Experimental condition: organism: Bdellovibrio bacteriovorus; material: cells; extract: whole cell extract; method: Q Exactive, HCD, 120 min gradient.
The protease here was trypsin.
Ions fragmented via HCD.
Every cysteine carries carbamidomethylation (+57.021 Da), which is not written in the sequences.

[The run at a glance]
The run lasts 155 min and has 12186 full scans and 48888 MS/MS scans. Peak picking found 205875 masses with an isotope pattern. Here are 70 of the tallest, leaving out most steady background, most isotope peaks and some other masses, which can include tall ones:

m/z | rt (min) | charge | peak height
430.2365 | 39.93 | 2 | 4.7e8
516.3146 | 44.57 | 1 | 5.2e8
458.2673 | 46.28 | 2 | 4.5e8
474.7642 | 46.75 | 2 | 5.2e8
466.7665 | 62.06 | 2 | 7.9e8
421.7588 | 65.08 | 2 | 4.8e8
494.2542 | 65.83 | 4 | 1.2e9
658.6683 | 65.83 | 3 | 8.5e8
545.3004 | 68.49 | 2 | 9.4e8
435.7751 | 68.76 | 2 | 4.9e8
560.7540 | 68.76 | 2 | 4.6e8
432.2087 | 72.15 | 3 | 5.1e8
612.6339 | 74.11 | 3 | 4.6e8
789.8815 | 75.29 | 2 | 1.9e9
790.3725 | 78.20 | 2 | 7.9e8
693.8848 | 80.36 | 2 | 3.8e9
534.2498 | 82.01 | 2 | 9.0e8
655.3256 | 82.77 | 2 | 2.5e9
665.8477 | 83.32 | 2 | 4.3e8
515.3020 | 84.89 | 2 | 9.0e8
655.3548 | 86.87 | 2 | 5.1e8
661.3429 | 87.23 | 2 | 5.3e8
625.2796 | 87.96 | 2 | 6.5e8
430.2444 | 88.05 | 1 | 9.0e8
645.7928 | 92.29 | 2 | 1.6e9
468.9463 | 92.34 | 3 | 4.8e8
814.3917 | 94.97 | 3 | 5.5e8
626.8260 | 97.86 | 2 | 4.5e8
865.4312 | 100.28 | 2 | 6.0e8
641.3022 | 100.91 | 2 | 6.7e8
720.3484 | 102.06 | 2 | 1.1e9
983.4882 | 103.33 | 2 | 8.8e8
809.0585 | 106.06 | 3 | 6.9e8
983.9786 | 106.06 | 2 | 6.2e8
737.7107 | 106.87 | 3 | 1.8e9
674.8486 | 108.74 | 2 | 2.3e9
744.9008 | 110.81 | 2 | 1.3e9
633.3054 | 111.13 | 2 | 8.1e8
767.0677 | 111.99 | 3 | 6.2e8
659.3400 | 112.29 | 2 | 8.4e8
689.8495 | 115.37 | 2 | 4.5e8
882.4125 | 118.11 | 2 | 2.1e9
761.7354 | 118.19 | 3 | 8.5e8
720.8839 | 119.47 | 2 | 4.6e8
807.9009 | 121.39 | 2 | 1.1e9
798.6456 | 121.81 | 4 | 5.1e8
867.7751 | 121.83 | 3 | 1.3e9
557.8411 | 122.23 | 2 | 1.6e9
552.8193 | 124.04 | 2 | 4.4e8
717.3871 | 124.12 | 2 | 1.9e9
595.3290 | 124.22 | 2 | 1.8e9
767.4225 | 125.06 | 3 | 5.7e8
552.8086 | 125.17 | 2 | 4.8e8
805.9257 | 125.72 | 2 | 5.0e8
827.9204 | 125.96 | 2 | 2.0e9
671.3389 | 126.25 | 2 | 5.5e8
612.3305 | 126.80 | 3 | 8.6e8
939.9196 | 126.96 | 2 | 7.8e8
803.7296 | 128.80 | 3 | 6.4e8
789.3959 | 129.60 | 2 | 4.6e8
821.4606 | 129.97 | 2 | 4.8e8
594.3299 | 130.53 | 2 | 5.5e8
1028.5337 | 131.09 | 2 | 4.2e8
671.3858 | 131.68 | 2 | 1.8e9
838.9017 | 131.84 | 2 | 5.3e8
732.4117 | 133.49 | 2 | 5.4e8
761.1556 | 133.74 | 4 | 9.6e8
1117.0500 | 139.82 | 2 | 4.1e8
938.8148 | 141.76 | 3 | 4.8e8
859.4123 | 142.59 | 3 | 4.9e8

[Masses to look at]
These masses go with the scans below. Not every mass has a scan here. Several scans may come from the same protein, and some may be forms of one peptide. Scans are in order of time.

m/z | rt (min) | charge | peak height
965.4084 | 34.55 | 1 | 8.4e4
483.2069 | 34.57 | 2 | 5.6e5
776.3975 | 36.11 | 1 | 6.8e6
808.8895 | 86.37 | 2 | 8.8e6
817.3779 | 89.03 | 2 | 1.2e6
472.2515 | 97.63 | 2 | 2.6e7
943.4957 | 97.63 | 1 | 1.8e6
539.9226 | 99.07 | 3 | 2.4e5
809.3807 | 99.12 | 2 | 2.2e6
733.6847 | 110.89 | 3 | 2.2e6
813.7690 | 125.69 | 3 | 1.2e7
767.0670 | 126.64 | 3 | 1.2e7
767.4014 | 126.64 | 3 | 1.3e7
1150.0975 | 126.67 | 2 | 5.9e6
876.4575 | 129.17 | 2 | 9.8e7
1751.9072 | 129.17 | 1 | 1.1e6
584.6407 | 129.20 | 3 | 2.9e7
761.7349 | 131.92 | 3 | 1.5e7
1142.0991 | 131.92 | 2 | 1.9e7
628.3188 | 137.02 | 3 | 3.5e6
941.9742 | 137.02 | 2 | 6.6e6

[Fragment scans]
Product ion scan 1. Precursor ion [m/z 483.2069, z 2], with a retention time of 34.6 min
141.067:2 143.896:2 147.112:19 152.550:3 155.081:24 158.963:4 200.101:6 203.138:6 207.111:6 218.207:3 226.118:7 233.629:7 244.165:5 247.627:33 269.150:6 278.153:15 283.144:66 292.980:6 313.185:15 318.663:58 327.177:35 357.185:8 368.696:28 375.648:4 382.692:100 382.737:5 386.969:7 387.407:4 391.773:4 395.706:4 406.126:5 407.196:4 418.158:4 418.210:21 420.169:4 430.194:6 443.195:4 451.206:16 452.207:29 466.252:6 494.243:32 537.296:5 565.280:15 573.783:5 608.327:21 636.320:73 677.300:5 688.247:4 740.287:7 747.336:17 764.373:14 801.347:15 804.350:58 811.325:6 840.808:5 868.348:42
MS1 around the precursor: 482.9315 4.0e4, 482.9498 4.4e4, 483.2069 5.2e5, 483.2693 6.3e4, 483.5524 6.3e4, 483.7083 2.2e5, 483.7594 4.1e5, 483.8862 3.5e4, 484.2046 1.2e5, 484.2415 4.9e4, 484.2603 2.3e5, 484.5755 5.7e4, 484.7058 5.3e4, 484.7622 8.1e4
Shortlist:
1. PGAGM[+15.9949]EEMK | 0.99
From: Probable cytosol aminopeptidase (pepA, Q6MH10)
Explained peaks: 147.112 (y1+), 155.081 (b2+), 226.118 (b3+), 278.153 (y2+), 283.144 (b4+), 406.126 (int. M[+15.9949]EE), 407.196 (y3+), 451.206 (prec-CH4SO++), 688.247 (b7+), 740.287 (y6+), 804.350 (y8-CH4SO+), 811.325 (y7+), 868.348 (y8+)

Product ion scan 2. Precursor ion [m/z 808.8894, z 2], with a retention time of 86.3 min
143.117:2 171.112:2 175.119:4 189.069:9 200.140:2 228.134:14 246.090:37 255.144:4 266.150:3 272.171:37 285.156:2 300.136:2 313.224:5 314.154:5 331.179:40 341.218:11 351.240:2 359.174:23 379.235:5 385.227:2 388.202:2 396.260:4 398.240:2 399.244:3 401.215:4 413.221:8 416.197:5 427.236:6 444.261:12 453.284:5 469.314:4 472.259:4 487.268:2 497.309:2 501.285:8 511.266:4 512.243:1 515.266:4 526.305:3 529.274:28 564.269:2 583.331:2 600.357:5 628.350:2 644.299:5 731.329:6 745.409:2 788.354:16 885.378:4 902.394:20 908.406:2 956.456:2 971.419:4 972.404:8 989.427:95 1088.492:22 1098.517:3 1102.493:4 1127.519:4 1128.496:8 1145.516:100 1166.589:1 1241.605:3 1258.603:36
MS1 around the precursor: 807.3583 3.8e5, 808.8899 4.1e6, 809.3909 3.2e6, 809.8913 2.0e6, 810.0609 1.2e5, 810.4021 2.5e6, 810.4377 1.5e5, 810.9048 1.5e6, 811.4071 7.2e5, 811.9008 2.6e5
Shortlist:
1. MGGLLGVSNGSDQEPR | 0.99
From: Probable cytosol aminopeptidase (pepA, Q6MH10)
Explained peaks: 143.117 (int. GL-CO), 171.112 (int. GL), 175.119 (y1+), 189.069 (b2+), 228.134 (int. GGL), 246.090 (b3+), 255.144 (y2-NH3+), 272.171 (y2+), 331.179 (a4+), 341.218 (int. GGLL), 359.174 (b4+), 401.215 (y3+), 444.261 (a5+), 472.259 (b5+), 501.285 (a6+), 511.266 (b6-H2O+), 512.243 (y4-NH3+), 529.274 (b6+), 600.357 (a7+), 628.350 (b7+), 644.299 (y5+), 731.329 (y6+), 788.354 (y7+), 885.378 (y8-NH3+), 902.394 (y8+), 956.456 (b11-NH3+), 971.419 (y9-H2O+), 972.404 (y9-NH3+), 989.427 (y9+), 1088.492 (b12+), 1128.496 (y11-NH3+), 1145.516 (y11+), 1258.603 (y12+)

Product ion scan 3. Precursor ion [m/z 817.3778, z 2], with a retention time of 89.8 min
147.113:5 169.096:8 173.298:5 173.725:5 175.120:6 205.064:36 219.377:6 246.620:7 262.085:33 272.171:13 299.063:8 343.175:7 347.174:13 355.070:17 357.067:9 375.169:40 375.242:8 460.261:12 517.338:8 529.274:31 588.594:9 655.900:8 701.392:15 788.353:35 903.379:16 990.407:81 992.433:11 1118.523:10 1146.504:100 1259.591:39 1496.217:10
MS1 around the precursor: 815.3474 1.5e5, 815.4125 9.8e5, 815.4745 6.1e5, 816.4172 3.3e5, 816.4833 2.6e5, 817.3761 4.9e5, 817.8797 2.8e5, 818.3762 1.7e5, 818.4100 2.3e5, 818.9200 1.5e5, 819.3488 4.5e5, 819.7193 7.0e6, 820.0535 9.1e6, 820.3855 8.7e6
Against scan 2, the neutral mass is about 16.98 Da heavier. The peaks in common include scan 2's y1+, y2+ and y7+.
Shortlist:
1. M[+15.9949]GGLLGVSN[+0.9840]GSDQEPR | 0.99
From: Probable cytosol aminopeptidase (pepA, Q6MH10)
Explained peaks: 175.120 (y1+), 205.064 (b2+), 262.085 (b3+), 272.171 (y2+), 347.174 (a4+), 375.169 (b4+), 529.274 (y4+), 788.353 (y7+), 903.379 (y8+), 990.407 (y9+), 1146.504 (y11+), 1259.591 (y12+)

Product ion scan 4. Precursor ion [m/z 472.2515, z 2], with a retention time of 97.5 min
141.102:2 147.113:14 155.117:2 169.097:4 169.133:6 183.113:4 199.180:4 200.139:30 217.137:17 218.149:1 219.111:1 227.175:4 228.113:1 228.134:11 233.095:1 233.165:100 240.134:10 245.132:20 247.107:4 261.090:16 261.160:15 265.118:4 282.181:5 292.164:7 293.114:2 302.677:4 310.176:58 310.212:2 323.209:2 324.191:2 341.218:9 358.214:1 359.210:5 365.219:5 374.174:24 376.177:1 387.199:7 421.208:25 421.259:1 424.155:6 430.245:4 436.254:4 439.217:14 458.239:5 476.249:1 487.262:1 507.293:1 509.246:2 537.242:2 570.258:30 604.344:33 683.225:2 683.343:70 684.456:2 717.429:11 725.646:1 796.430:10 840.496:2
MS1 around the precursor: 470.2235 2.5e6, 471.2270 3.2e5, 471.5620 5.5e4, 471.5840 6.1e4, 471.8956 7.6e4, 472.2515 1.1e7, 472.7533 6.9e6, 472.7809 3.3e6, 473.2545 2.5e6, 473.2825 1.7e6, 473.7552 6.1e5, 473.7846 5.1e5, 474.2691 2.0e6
Shortlist:
1. FIIMEYK | 0.99
From: Probable cytosol aminopeptidase (pepA, Q6MH10)
Explained peaks: 147.113 (y1+), 199.180 (int. II-CO), 217.137 (int. IM-CO), 227.175 (int. II), 233.095 (int. ME-CO), 233.165 (a2+), 245.132 (int. IM), 261.090 (int. ME), 261.160 (b2+), 265.118 (int. EY-CO), 292.164 (y2-H2O+), 293.114 (int. EY), 310.176 (y2+), 358.214 (int. IIM), 374.174 (int. IME), 421.208 (y3-H2O+), 424.155 (int. MEY), 439.217 (y3+), 487.262 (int. IIME), 570.258 (y4+), 683.343 (y5+), 796.430 (y6+)
Likely interfering peptide: NLLPAAFAK/2 at m/z 472.78, with 218.149 (y2+), 228.134 (b2+), 341.218 (b3+), 365.219 (y3+), 436.254 (y4+), 507.293 (y5+), 604.344 (y6+), 717.429 (y7+)

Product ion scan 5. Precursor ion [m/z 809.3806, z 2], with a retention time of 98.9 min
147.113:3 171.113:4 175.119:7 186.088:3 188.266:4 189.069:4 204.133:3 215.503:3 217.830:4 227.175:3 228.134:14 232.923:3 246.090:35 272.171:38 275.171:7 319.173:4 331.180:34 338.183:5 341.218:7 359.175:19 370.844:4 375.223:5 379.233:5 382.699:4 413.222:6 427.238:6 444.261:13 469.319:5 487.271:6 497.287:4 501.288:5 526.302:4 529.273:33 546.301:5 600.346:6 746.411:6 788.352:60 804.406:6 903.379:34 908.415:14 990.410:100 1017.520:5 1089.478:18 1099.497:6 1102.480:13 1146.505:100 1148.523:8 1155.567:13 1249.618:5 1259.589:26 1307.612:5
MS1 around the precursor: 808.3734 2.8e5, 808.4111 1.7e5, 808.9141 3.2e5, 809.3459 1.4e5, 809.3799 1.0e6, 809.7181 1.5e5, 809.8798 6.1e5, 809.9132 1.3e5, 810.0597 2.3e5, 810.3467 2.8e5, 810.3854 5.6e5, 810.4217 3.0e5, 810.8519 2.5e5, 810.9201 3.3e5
Against scan 2, the neutral mass is about 0.98 Da heavier. Recurring here: that scan's b2+, b3+, b4+, y1+, y2+ and y7+. Moved by the same mass: scan 2's b12+ to 1089.478, y8+ to 903.379, y9+ to 990.410, y11+ to 1146.505, y12+ to 1259.589.
Shortlist:
1. MGGLLGVSN[+0.9840]GSDQEPR | 0.99
From: Probable cytosol aminopeptidase (pepA, Q6MH10)
Explained peaks: 171.113 (int. GL), 175.119 (y1+), 189.069 (b2+), 227.175 (int. LL), 228.134 (int. GGL), 246.090 (b3+), 272.171 (y2+), 331.180 (a4+), 341.218 (int. GGLL), 359.175 (b4+), 788.352 (y7+), 903.379 (y8+), 990.410 (y9+), 1089.478 (b12+), 1146.505 (y11+), 1259.589 (y12+)

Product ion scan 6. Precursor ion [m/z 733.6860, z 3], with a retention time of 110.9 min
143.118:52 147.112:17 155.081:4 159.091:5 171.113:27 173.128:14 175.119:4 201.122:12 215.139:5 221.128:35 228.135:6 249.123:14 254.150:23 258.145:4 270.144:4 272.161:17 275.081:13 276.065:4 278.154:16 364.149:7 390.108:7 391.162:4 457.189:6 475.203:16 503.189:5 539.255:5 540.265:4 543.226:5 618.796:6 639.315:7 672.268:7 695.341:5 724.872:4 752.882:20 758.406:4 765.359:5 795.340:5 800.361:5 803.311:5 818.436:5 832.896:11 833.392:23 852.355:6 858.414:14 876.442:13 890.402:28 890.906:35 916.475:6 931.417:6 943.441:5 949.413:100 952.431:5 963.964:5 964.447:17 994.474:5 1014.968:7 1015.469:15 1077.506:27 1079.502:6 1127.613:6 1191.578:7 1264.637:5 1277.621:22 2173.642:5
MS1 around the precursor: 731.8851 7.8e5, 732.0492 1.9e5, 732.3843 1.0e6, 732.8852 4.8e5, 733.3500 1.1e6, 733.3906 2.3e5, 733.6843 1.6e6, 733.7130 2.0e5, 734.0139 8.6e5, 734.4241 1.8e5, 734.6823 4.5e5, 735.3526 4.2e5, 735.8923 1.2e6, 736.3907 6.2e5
Shortlist:
1. GLTFDCGGISIKPGAGMEEMK via the M+1 peak | 0.99
From: Probable cytosol aminopeptidase (pepA, Q6MH10)
Explained peaks: 143.118 (a2+), 147.112 (y1+), 155.081 (int. PG), 171.113 (b2+), 173.128 (int. IS-CO), 201.122 (int. IS), 215.139 (int. LT), 221.128 (int. TF-CO), 228.135 (int. GGI), 249.123 (int. TF), 254.150 (b3-H2O+), 258.145 (int. GIS), 272.161 (b3+), 275.081 (int. CGG), 276.065 (int. DC), 278.154 (y2+), 364.149 (int. TFD), 390.108 (int. DCGG), 475.203 (y9++), 539.255 (y10++), 543.226 (int. PGAGME), 639.315 (y12++), 752.882 (y15++), 795.340 (y7+), 832.896 (y16++), 833.392 (y16++ 13C), 852.355 (y8+), 890.402 (y17++), 890.906 (y17++ 13C), 931.417 (y9-H2O+), 949.413 (y9+), 952.431 (b19-NH3++), 1077.506 (y10+), 1277.621 (y12+)

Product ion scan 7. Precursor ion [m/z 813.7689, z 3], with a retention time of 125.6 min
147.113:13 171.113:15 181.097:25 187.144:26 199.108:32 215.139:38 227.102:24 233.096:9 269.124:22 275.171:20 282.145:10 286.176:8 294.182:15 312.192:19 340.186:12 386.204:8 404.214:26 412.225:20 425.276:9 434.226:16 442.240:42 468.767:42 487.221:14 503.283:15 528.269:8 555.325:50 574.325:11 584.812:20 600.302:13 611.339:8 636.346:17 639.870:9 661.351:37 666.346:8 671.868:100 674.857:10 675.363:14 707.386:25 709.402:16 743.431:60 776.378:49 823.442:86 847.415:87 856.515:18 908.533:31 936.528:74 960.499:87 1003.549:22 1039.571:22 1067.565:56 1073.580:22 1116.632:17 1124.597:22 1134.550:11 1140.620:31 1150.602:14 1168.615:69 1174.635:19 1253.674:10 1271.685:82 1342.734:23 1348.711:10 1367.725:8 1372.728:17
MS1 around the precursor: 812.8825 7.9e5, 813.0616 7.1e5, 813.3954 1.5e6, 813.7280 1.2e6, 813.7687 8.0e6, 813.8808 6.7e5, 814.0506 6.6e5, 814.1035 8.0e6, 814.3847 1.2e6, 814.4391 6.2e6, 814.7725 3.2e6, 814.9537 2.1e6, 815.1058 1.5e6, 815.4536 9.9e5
Shortlist:
1. RLGDLPGNLMTPTILADSAVEGAK | 0.99
From: Probable cytosol aminopeptidase (pepA, Q6MH10)
Explained peaks: 147.113 (y1+), 171.113 (int. LG), 181.097 (int. TP-H2O), 199.108 (int. TP), 233.096 (int. MT), 269.124 (int. PGN), 275.171 (y3+), 294.182 (int. PTI-H2O), 312.192 (int. PTI), 386.204 (y4-H2O+), 404.214 (y4+), 412.225 (b8++), 425.276 (int. PTIL), 442.240 (b4+), 468.767 (b9++), 503.283 (y5+), 555.325 (b5+), 574.325 (y6+), 584.812 (b11++), 611.339 (int. PTILAD), 636.346 (y13++), 661.351 (y7+), 674.857 (b13-H2O++), 675.363 (b13-H2O++ 13C), 709.402 (b7+), 776.378 (y8+), 823.442 (b8+), 847.415 (y9+), 908.533 (a9+), 936.528 (b9+), 960.499 (y10+), 1039.571 (a10+), 1067.565 (b10+), 1073.580 (y11+), 1140.620 (a11+), 1150.602 (b11-H2O+), 1168.615 (b11+), 1174.635 (y12+), 1253.674 (y13-H2O+), 1271.685 (y13+), 1348.711 (b13-H2O+), 1372.728 (y14+)
Likely interfering peptide: TLAPEIM[+15.9949]IPLVATDK/2 at m/z 814.45, with 215.139 (b2+), 286.176 (b3+), 434.226 (y4+), 743.431 (y7+), 856.515 (y8+), 1003.549 (y9+), 1116.632 (y10+), 1342.734 (y12+)

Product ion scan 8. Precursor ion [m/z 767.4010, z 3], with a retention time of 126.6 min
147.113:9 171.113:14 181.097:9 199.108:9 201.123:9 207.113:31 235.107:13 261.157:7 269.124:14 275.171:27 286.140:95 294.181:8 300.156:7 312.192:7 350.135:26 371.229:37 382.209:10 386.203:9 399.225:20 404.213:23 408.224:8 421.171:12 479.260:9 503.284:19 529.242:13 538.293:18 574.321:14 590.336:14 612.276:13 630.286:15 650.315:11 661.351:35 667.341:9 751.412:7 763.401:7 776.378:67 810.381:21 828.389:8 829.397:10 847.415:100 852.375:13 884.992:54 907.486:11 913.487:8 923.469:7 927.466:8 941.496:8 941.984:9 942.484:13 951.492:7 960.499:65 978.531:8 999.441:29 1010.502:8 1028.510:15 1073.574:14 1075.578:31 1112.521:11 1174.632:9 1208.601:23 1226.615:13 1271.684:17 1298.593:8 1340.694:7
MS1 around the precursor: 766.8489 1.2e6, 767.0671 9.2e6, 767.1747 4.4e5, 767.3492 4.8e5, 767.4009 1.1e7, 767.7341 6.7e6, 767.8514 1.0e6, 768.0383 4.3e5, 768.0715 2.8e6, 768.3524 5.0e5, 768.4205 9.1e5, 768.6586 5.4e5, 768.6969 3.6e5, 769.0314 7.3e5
Shortlist:
1. LGDLPGNLM[+15.9949]TPTILADSAVEGAK via the M+1 peak | 0.99
From: Probable cytosol aminopeptidase (pepA, Q6MH10)
Explained peaks: 147.113 (y1+), 171.113 (b2+), 181.097 (int. TP-H2O), 199.108 (int. TP), 201.123 (y2-NH3+), 269.124 (int. PGN), 275.171 (y3+), 286.140 (b3+), 294.181 (int. PTI-H2O), 300.156 (int. TPT), 312.192 (int. PTI), 371.229 (a4+), 382.209 (int. LPGN), 386.203 (y4-H2O+), 399.225 (b4+), 404.213 (y4+), 503.284 (y5+), 529.242 (int. PGNLM[+15.9949]), 574.321 (y6+), 650.315 (b7-NH3+), 661.351 (y7+), 667.341 (b7+), 763.401 (b8-NH3+), 776.378 (y8+), 829.397 (y9-H2O+), 847.415 (y9+), 927.466 (b9+), 941.984 (y19-H2O++), 942.484 (y10-H2O+), 960.499 (y10+), 1010.502 (b10-H2O+), 1028.510 (b10+), 1073.574 (y11+), 1174.632 (y12+), 1208.601 (b12-H2O+), 1226.615 (b12+), 1271.684 (y13+)

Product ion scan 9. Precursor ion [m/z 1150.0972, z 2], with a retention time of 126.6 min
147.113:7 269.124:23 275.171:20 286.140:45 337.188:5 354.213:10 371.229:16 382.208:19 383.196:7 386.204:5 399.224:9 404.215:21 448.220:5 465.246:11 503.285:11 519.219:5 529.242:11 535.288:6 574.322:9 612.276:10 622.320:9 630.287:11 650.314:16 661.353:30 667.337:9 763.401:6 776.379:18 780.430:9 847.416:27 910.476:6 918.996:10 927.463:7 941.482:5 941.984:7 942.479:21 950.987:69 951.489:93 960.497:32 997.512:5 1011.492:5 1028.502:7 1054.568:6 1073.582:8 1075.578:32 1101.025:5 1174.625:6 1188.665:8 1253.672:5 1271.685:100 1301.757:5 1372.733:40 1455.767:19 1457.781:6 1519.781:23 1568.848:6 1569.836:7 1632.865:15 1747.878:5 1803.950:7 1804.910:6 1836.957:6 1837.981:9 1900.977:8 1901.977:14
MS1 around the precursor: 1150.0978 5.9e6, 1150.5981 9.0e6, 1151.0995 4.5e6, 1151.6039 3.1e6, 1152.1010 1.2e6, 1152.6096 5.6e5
Compared with scan 7, the neutral mass is about 140.11 Da lighter. Shared peaks include that scan's y7+, y8+, y9+, y10+, y11+, y12+, y13+ and y14+. Shifted by that mass: that scan's b10+ to 927.463 (b9+ here), b11+ to 1028.502 (b10+ here).
Shortlist:
1. LGDLPGNLM[+15.9949]TPTILADSAVEGAK | 0.99
From: Probable cytosol aminopeptidase (pepA, Q6MH10)
Explained peaks: 147.113 (y1+), 269.124 (int. PGN), 275.171 (y3+), 286.140 (b3+), 371.229 (a4+), 382.208 (int. LPGN), 386.204 (y4-H2O+), 399.224 (b4+), 404.215 (y4+), 503.285 (y5+), 529.242 (int. PGNLM[+15.9949]), 535.288 (b6-H2O+), 574.322 (y6+), 650.314 (b7-NH3+), 661.353 (y7+), 667.337 (b7+), 763.401 (b8-NH3+), 776.379 (y8+), 780.430 (b8+), 847.416 (y9+), 918.996 (y19-CH4SO++), 927.463 (b9+), 941.984 (y19-H2O++), 942.479 (y10-H2O+), 950.987 (y19++), 951.489 (y19++ 13C), 960.497 (y10+), 1011.492 (b10-NH3+), 1028.502 (b10+), 1073.582 (y11+), 1174.625 (y12+), 1253.672 (y13-H2O+), 1271.685 (y13+), 1372.733 (y14+), 1455.767 (y15-CH4SO+), 1519.781 (y15+), 1568.848 (y16-CH4SO+), 1632.865 (y16+), 1900.977 (y19+), 1901.977 (y19+ 13C)

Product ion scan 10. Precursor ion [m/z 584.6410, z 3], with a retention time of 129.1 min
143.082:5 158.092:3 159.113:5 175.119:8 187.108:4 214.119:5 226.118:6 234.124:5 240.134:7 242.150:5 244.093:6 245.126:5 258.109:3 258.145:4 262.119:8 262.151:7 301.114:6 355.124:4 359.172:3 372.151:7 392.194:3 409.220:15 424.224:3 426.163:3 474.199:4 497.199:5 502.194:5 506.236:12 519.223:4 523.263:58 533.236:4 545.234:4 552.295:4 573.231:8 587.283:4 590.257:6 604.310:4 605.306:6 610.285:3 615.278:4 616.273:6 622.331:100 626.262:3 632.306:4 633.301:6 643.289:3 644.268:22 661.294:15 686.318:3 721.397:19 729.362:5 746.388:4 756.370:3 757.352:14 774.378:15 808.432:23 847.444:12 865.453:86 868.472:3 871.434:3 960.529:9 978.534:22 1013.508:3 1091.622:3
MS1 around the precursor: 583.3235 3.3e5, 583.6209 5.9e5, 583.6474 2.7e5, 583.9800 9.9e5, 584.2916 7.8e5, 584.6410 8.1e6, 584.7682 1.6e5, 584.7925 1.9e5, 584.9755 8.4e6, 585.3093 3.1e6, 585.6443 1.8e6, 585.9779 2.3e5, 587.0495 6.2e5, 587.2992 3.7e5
Shortlist:
1. AAFNEGAILGSVVNFSR | 0.99
From: Probable cytosol aminopeptidase (pepA, Q6MH10)
Explained peaks: 143.082 (b2+), 158.092 (y1-NH3+), 159.113 (int. SV-CO), 175.119 (y1+), 187.108 (int. SV), 214.119 (int. VN), 234.124 (int. FN-CO), 240.134 (int. LGS-H2O), 242.150 (int. GAI), 244.093 (int. NE), 245.126 (y2-NH3+), 258.109 (int. EGA), 258.145 (int. LGS), 262.119 (int. FN), 262.151 (y2+), 301.114 (int. NEG), 372.151 (int. NEGA), 392.194 (y3-NH3+), 409.220 (y3+), 424.224 (y8-H2O++), 506.236 (y4-NH3+), 523.263 (y4+), 533.236 (b5+), 573.231 (b6-NH3+), 590.257 (b6+), 605.306 (y5-NH3+), 622.331 (y5+), 633.301 (a7+), 643.289 (b7-H2O+), 644.268 (b7-NH3+), 661.294 (b7+), 721.397 (y6+), 746.388 (a8+), 756.370 (b8-H2O+), 757.352 (b8-NH3+), 774.378 (b8+), 808.432 (y7+), 847.444 (y8-H2O+), 865.453 (y8+), 960.529 (y9-H2O+), 978.534 (y9+), 1013.508 (b11-H2O+), 1091.622 (y10+)

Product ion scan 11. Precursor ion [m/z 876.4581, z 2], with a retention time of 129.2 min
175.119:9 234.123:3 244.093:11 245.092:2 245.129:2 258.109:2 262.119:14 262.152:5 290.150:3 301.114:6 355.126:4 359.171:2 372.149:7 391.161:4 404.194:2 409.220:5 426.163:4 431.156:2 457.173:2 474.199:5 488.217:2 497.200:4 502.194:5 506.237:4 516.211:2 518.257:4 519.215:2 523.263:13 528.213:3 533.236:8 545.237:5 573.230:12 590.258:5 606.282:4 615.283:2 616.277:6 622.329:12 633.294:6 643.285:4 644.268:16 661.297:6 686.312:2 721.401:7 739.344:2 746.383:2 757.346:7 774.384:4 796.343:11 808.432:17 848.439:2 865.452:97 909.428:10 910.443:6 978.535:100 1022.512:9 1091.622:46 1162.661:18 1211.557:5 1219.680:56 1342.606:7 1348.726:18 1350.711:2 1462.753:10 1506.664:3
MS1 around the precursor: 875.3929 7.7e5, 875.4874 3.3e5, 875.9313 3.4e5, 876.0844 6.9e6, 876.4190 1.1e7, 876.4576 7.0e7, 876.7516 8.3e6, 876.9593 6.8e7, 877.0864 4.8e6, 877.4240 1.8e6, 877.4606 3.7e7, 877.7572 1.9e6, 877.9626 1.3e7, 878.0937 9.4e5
The same neutral mass as scan 10, in a different charge state and at about the same time. Recurring here: that scan's y3+, y4+, y5+, y6+, y7+, y8+, y9+ and y10+.
Shortlist:
1. AAFNEGAILGSVVNFSR | 0.99
From: Probable cytosol aminopeptidase (pepA, Q6MH10)
Explained peaks: 175.119 (y1+), 234.123 (int. FN-CO), 244.093 (int. NE), 258.109 (int. EGA), 262.119 (int. FN), 262.152 (y2+), 290.150 (b3+), 301.114 (int. NEG), 372.149 (int. NEGA), 391.161 (int. FNE), 404.194 (b4+), 409.220 (y3+), 506.237 (y4-NH3+), 516.211 (b5-NH3+), 523.263 (y4+), 533.236 (b5+), 573.230 (b6-NH3+), 590.258 (b6+), 622.329 (y5+), 643.285 (b7-H2O+), 644.268 (b7-NH3+), 661.297 (b7+), 721.401 (y6+), 746.383 (a8+), 757.346 (b8-NH3+), 774.384 (b8+), 808.432 (y7+), 865.452 (y8+), 978.535 (y9+), 1091.622 (y10+), 1162.661 (y11+), 1219.680 (y12+), 1348.726 (y13+)

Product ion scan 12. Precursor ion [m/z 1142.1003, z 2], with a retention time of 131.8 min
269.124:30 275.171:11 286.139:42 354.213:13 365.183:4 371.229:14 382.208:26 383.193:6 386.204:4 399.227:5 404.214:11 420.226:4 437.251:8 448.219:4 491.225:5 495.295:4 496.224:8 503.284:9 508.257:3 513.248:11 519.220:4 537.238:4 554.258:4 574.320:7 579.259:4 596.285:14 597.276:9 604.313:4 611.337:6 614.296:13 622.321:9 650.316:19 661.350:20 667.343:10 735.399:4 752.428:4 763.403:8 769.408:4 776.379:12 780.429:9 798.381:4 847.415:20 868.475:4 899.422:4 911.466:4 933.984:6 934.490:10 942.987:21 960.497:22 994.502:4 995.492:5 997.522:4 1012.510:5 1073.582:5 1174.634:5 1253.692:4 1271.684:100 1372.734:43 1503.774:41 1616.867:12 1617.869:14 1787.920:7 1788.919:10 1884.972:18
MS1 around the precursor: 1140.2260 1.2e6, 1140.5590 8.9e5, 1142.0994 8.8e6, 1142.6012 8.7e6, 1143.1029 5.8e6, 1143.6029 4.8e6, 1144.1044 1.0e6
Relative to scan 9, this peptide measures about 15.99 Da lighter. Shared peaks include that scan's y7+, y8+, y9+, y10+, y11+, y12+, y13+ and y14+. Moved by the same mass: that scan's b9+ to 911.466, b10+ to 1012.510, y15+ to 1503.774, y16+ to 1616.867, y19+ to 1884.972.
Shortlist:
1. LGDLPGNLMTPTILADSAVEGAK | 0.99
From: Probable cytosol aminopeptidase (pepA, Q6MH10)
Explained peaks: 269.124 (int. PGN), 275.171 (y3+), 286.139 (b3+), 371.229 (a4+), 382.208 (int. LPGN), 383.193 (int. GDLP), 386.204 (y4-H2O+), 399.227 (b4+), 404.214 (y4+), 503.284 (y5+), 513.248 (int. PGNLM), 574.320 (y6+), 611.337 (int. PTILAD), 614.296 (int. PGNLMT), 650.316 (b7-NH3+), 661.350 (y7+), 667.343 (b7+), 752.428 (a8+), 763.403 (b8-NH3+), 776.379 (y8+), 780.429 (b8+), 847.415 (y9+), 911.466 (b9+), 933.984 (y19-H2O++), 934.490 (y19-H2O++ 13C), 942.987 (y19++), 960.497 (y10+), 994.502 (b10-H2O+), 995.492 (b10-NH3+), 1012.510 (b10+), 1073.582 (y11+), 1174.634 (y12+), 1271.684 (y13+), 1372.734 (y14+), 1503.774 (y15+), 1616.867 (y16+), 1617.869 (y16+ 13C), 1787.920 (y18+), 1788.919 (y18+ 13C), 1884.972 (y19+)

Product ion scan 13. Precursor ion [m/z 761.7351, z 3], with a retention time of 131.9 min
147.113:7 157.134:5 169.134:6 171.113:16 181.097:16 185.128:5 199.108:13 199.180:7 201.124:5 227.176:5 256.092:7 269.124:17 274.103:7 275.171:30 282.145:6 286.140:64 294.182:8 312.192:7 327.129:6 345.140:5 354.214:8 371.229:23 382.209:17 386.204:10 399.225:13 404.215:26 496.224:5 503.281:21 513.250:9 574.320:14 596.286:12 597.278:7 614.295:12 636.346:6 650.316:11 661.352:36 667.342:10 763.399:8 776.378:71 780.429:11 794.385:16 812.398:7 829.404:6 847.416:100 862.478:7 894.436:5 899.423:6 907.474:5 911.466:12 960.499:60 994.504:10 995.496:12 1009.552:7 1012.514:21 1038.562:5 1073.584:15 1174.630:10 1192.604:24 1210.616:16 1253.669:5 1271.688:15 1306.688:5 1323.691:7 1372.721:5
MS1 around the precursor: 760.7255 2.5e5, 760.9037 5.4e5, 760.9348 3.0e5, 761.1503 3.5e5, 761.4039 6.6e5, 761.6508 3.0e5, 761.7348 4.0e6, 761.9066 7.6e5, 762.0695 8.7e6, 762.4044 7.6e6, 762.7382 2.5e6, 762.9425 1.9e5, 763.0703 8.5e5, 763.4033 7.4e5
Same neutral mass as scan 12, in a different charge state and at about the same time. Recurring here: that scan's y7+, y8+, y9+, y10+, y11+, y12+, y13+ and y14+.
Shortlist:
1. LGDLPGNLMTPTILADSAVEGAK | 0.99
From: Probable cytosol aminopeptidase (pepA, Q6MH10)
Explained peaks: 147.113 (y1+), 157.134 (int. LA-CO), 171.113 (b2+), 181.097 (int. TP-H2O), 185.128 (int. LA), 199.108 (int. TP), 199.180 (int. IL-CO), 201.124 (y2-NH3+), 227.176 (int. IL), 256.092 (int. ADS-H2O), 269.124 (int. PGN), 274.103 (int. ADS), 275.171 (y3+), 286.140 (b3+), 294.182 (int. PTI-H2O), 312.192 (int. PTI), 345.140 (int. ADSA), 371.229 (a4+), 382.209 (int. LPGN), 386.204 (y4-H2O+), 399.225 (b4+), 404.215 (y4+), 503.281 (y5+), 513.250 (int. PGNLM), 574.320 (y6+), 614.295 (int. PGNLMT), 636.346 (y13++), 650.316 (b7-NH3+), 661.352 (y7+), 667.342 (b7+), 763.399 (b8-NH3+), 776.378 (y8+), 780.429 (b8+), 829.404 (y9-H2O+), 847.416 (y9+), 894.436 (b9-NH3+), 911.466 (b9+), 960.499 (y10+), 994.504 (b10-H2O+), 995.496 (b10-NH3+), 1012.514 (b10+), 1073.584 (y11+), 1174.630 (y12+), 1192.604 (b12-H2O+), 1210.616 (b12+), 1253.669 (y13-H2O+), 1271.688 (y13+), 1323.691 (b13+), 1372.721 (y14+)

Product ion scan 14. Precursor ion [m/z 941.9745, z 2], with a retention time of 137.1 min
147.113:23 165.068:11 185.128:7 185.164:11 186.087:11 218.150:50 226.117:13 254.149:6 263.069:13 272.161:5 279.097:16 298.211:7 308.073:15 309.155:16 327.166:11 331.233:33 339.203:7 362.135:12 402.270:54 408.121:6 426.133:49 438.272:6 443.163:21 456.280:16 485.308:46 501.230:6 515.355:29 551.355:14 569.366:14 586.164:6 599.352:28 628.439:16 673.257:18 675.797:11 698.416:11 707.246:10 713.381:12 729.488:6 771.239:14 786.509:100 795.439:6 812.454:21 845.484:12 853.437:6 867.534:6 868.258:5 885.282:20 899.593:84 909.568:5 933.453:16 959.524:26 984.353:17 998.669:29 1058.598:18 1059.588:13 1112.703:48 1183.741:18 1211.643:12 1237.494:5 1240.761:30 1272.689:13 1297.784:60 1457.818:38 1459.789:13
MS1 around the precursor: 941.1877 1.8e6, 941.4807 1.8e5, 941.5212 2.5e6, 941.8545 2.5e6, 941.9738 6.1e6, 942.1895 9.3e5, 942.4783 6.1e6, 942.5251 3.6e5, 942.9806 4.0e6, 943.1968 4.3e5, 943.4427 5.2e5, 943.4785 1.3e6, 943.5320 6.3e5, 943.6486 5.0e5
Shortlist:
1. YDM[+15.9949]CGGANVIGTLLAIAK | 0.99
From: Probable cytosol aminopeptidase (pepA, Q6MH10)
Explained peaks: 147.113 (y1+), 185.128 (int. LA), 186.087 (int. AN), 218.150 (y2+), 254.149 (int. IGT-H2O), 263.069 (int. DM[+15.9949]), 272.161 (int. IGT), 279.097 (b2+), 298.211 (int. LLA), 308.073 (int. M[+15.9949]C), 331.233 (y3+), 362.135 (b3-CH4SO+), 402.270 (y4+), 408.121 (b3-H2O+), 426.133 (b3+), 515.355 (y5+), 586.164 (b4+), 628.439 (y6+), 707.246 (b7-CH4SO+), 729.488 (y7+), 771.239 (b7+), 786.509 (y8+), 868.258 (b8-NH3+), 885.282 (b8+), 899.593 (y9+), 933.453 (prec-NH3++), 984.353 (b9+), 998.669 (y10+), 1112.703 (y11+), 1183.741 (y12+), 1237.494 (b12-H2O+), 1240.761 (y13+), 1297.784 (y14+), 1457.818 (y15+)

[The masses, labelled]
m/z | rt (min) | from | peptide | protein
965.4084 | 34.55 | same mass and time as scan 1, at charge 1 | PGAGM[+15.9949]EEMK | pepA
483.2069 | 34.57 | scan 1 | PGAGM[+15.9949]EEMK | pepA
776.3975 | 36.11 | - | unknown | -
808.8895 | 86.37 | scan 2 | MGGLLGVSNGSDQEPR | pepA
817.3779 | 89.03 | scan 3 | M[+15.9949]GGLLGVSN[+0.9840]GSDQEPR | pepA
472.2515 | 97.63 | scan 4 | FIIMEYK | pepA
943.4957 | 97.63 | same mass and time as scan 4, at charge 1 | FIIMEYK | pepA
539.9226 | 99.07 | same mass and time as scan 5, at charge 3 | MGGLLGVSN[+0.9840]GSDQEPR | pepA
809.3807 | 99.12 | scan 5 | MGGLLGVSN[+0.9840]GSDQEPR | pepA
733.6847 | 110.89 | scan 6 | GLTFDCGGISIKPGAGMEEMK via the M+1 peak | pepA
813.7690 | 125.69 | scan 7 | RLGDLPGNLMTPTILADSAVEGAK | pepA
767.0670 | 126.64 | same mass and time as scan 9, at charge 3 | LGDLPGNLM[+15.9949]TPTILADSAVEGAK | pepA
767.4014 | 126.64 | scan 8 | LGDLPGNLM[+15.9949]TPTILADSAVEGAK via the M+1 peak | pepA
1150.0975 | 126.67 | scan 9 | LGDLPGNLM[+15.9949]TPTILADSAVEGAK | pepA
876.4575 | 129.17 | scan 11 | AAFNEGAILGSVVNFSR | pepA
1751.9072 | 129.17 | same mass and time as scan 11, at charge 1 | AAFNEGAILGSVVNFSR | pepA
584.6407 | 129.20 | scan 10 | AAFNEGAILGSVVNFSR | pepA
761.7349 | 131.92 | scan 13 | LGDLPGNLMTPTILADSAVEGAK | pepA
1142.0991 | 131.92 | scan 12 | LGDLPGNLMTPTILADSAVEGAK | pepA
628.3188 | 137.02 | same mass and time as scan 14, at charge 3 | YDM[+15.9949]CGGANVIGTLLAIAK | pepA
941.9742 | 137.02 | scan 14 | YDM[+15.9949]CGGANVIGTLLAIAK | pepA

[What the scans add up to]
- Scans 1, 2, 3, 4, 5, 6, 7, 8, 9, 10, 11, 12, 13 and 14: 8 peptides of Probable cytosol aminopeptidase (pepA, Q6MH10). These scans cover residues 169-209, 229-251 and 266-304 of its 500 residues.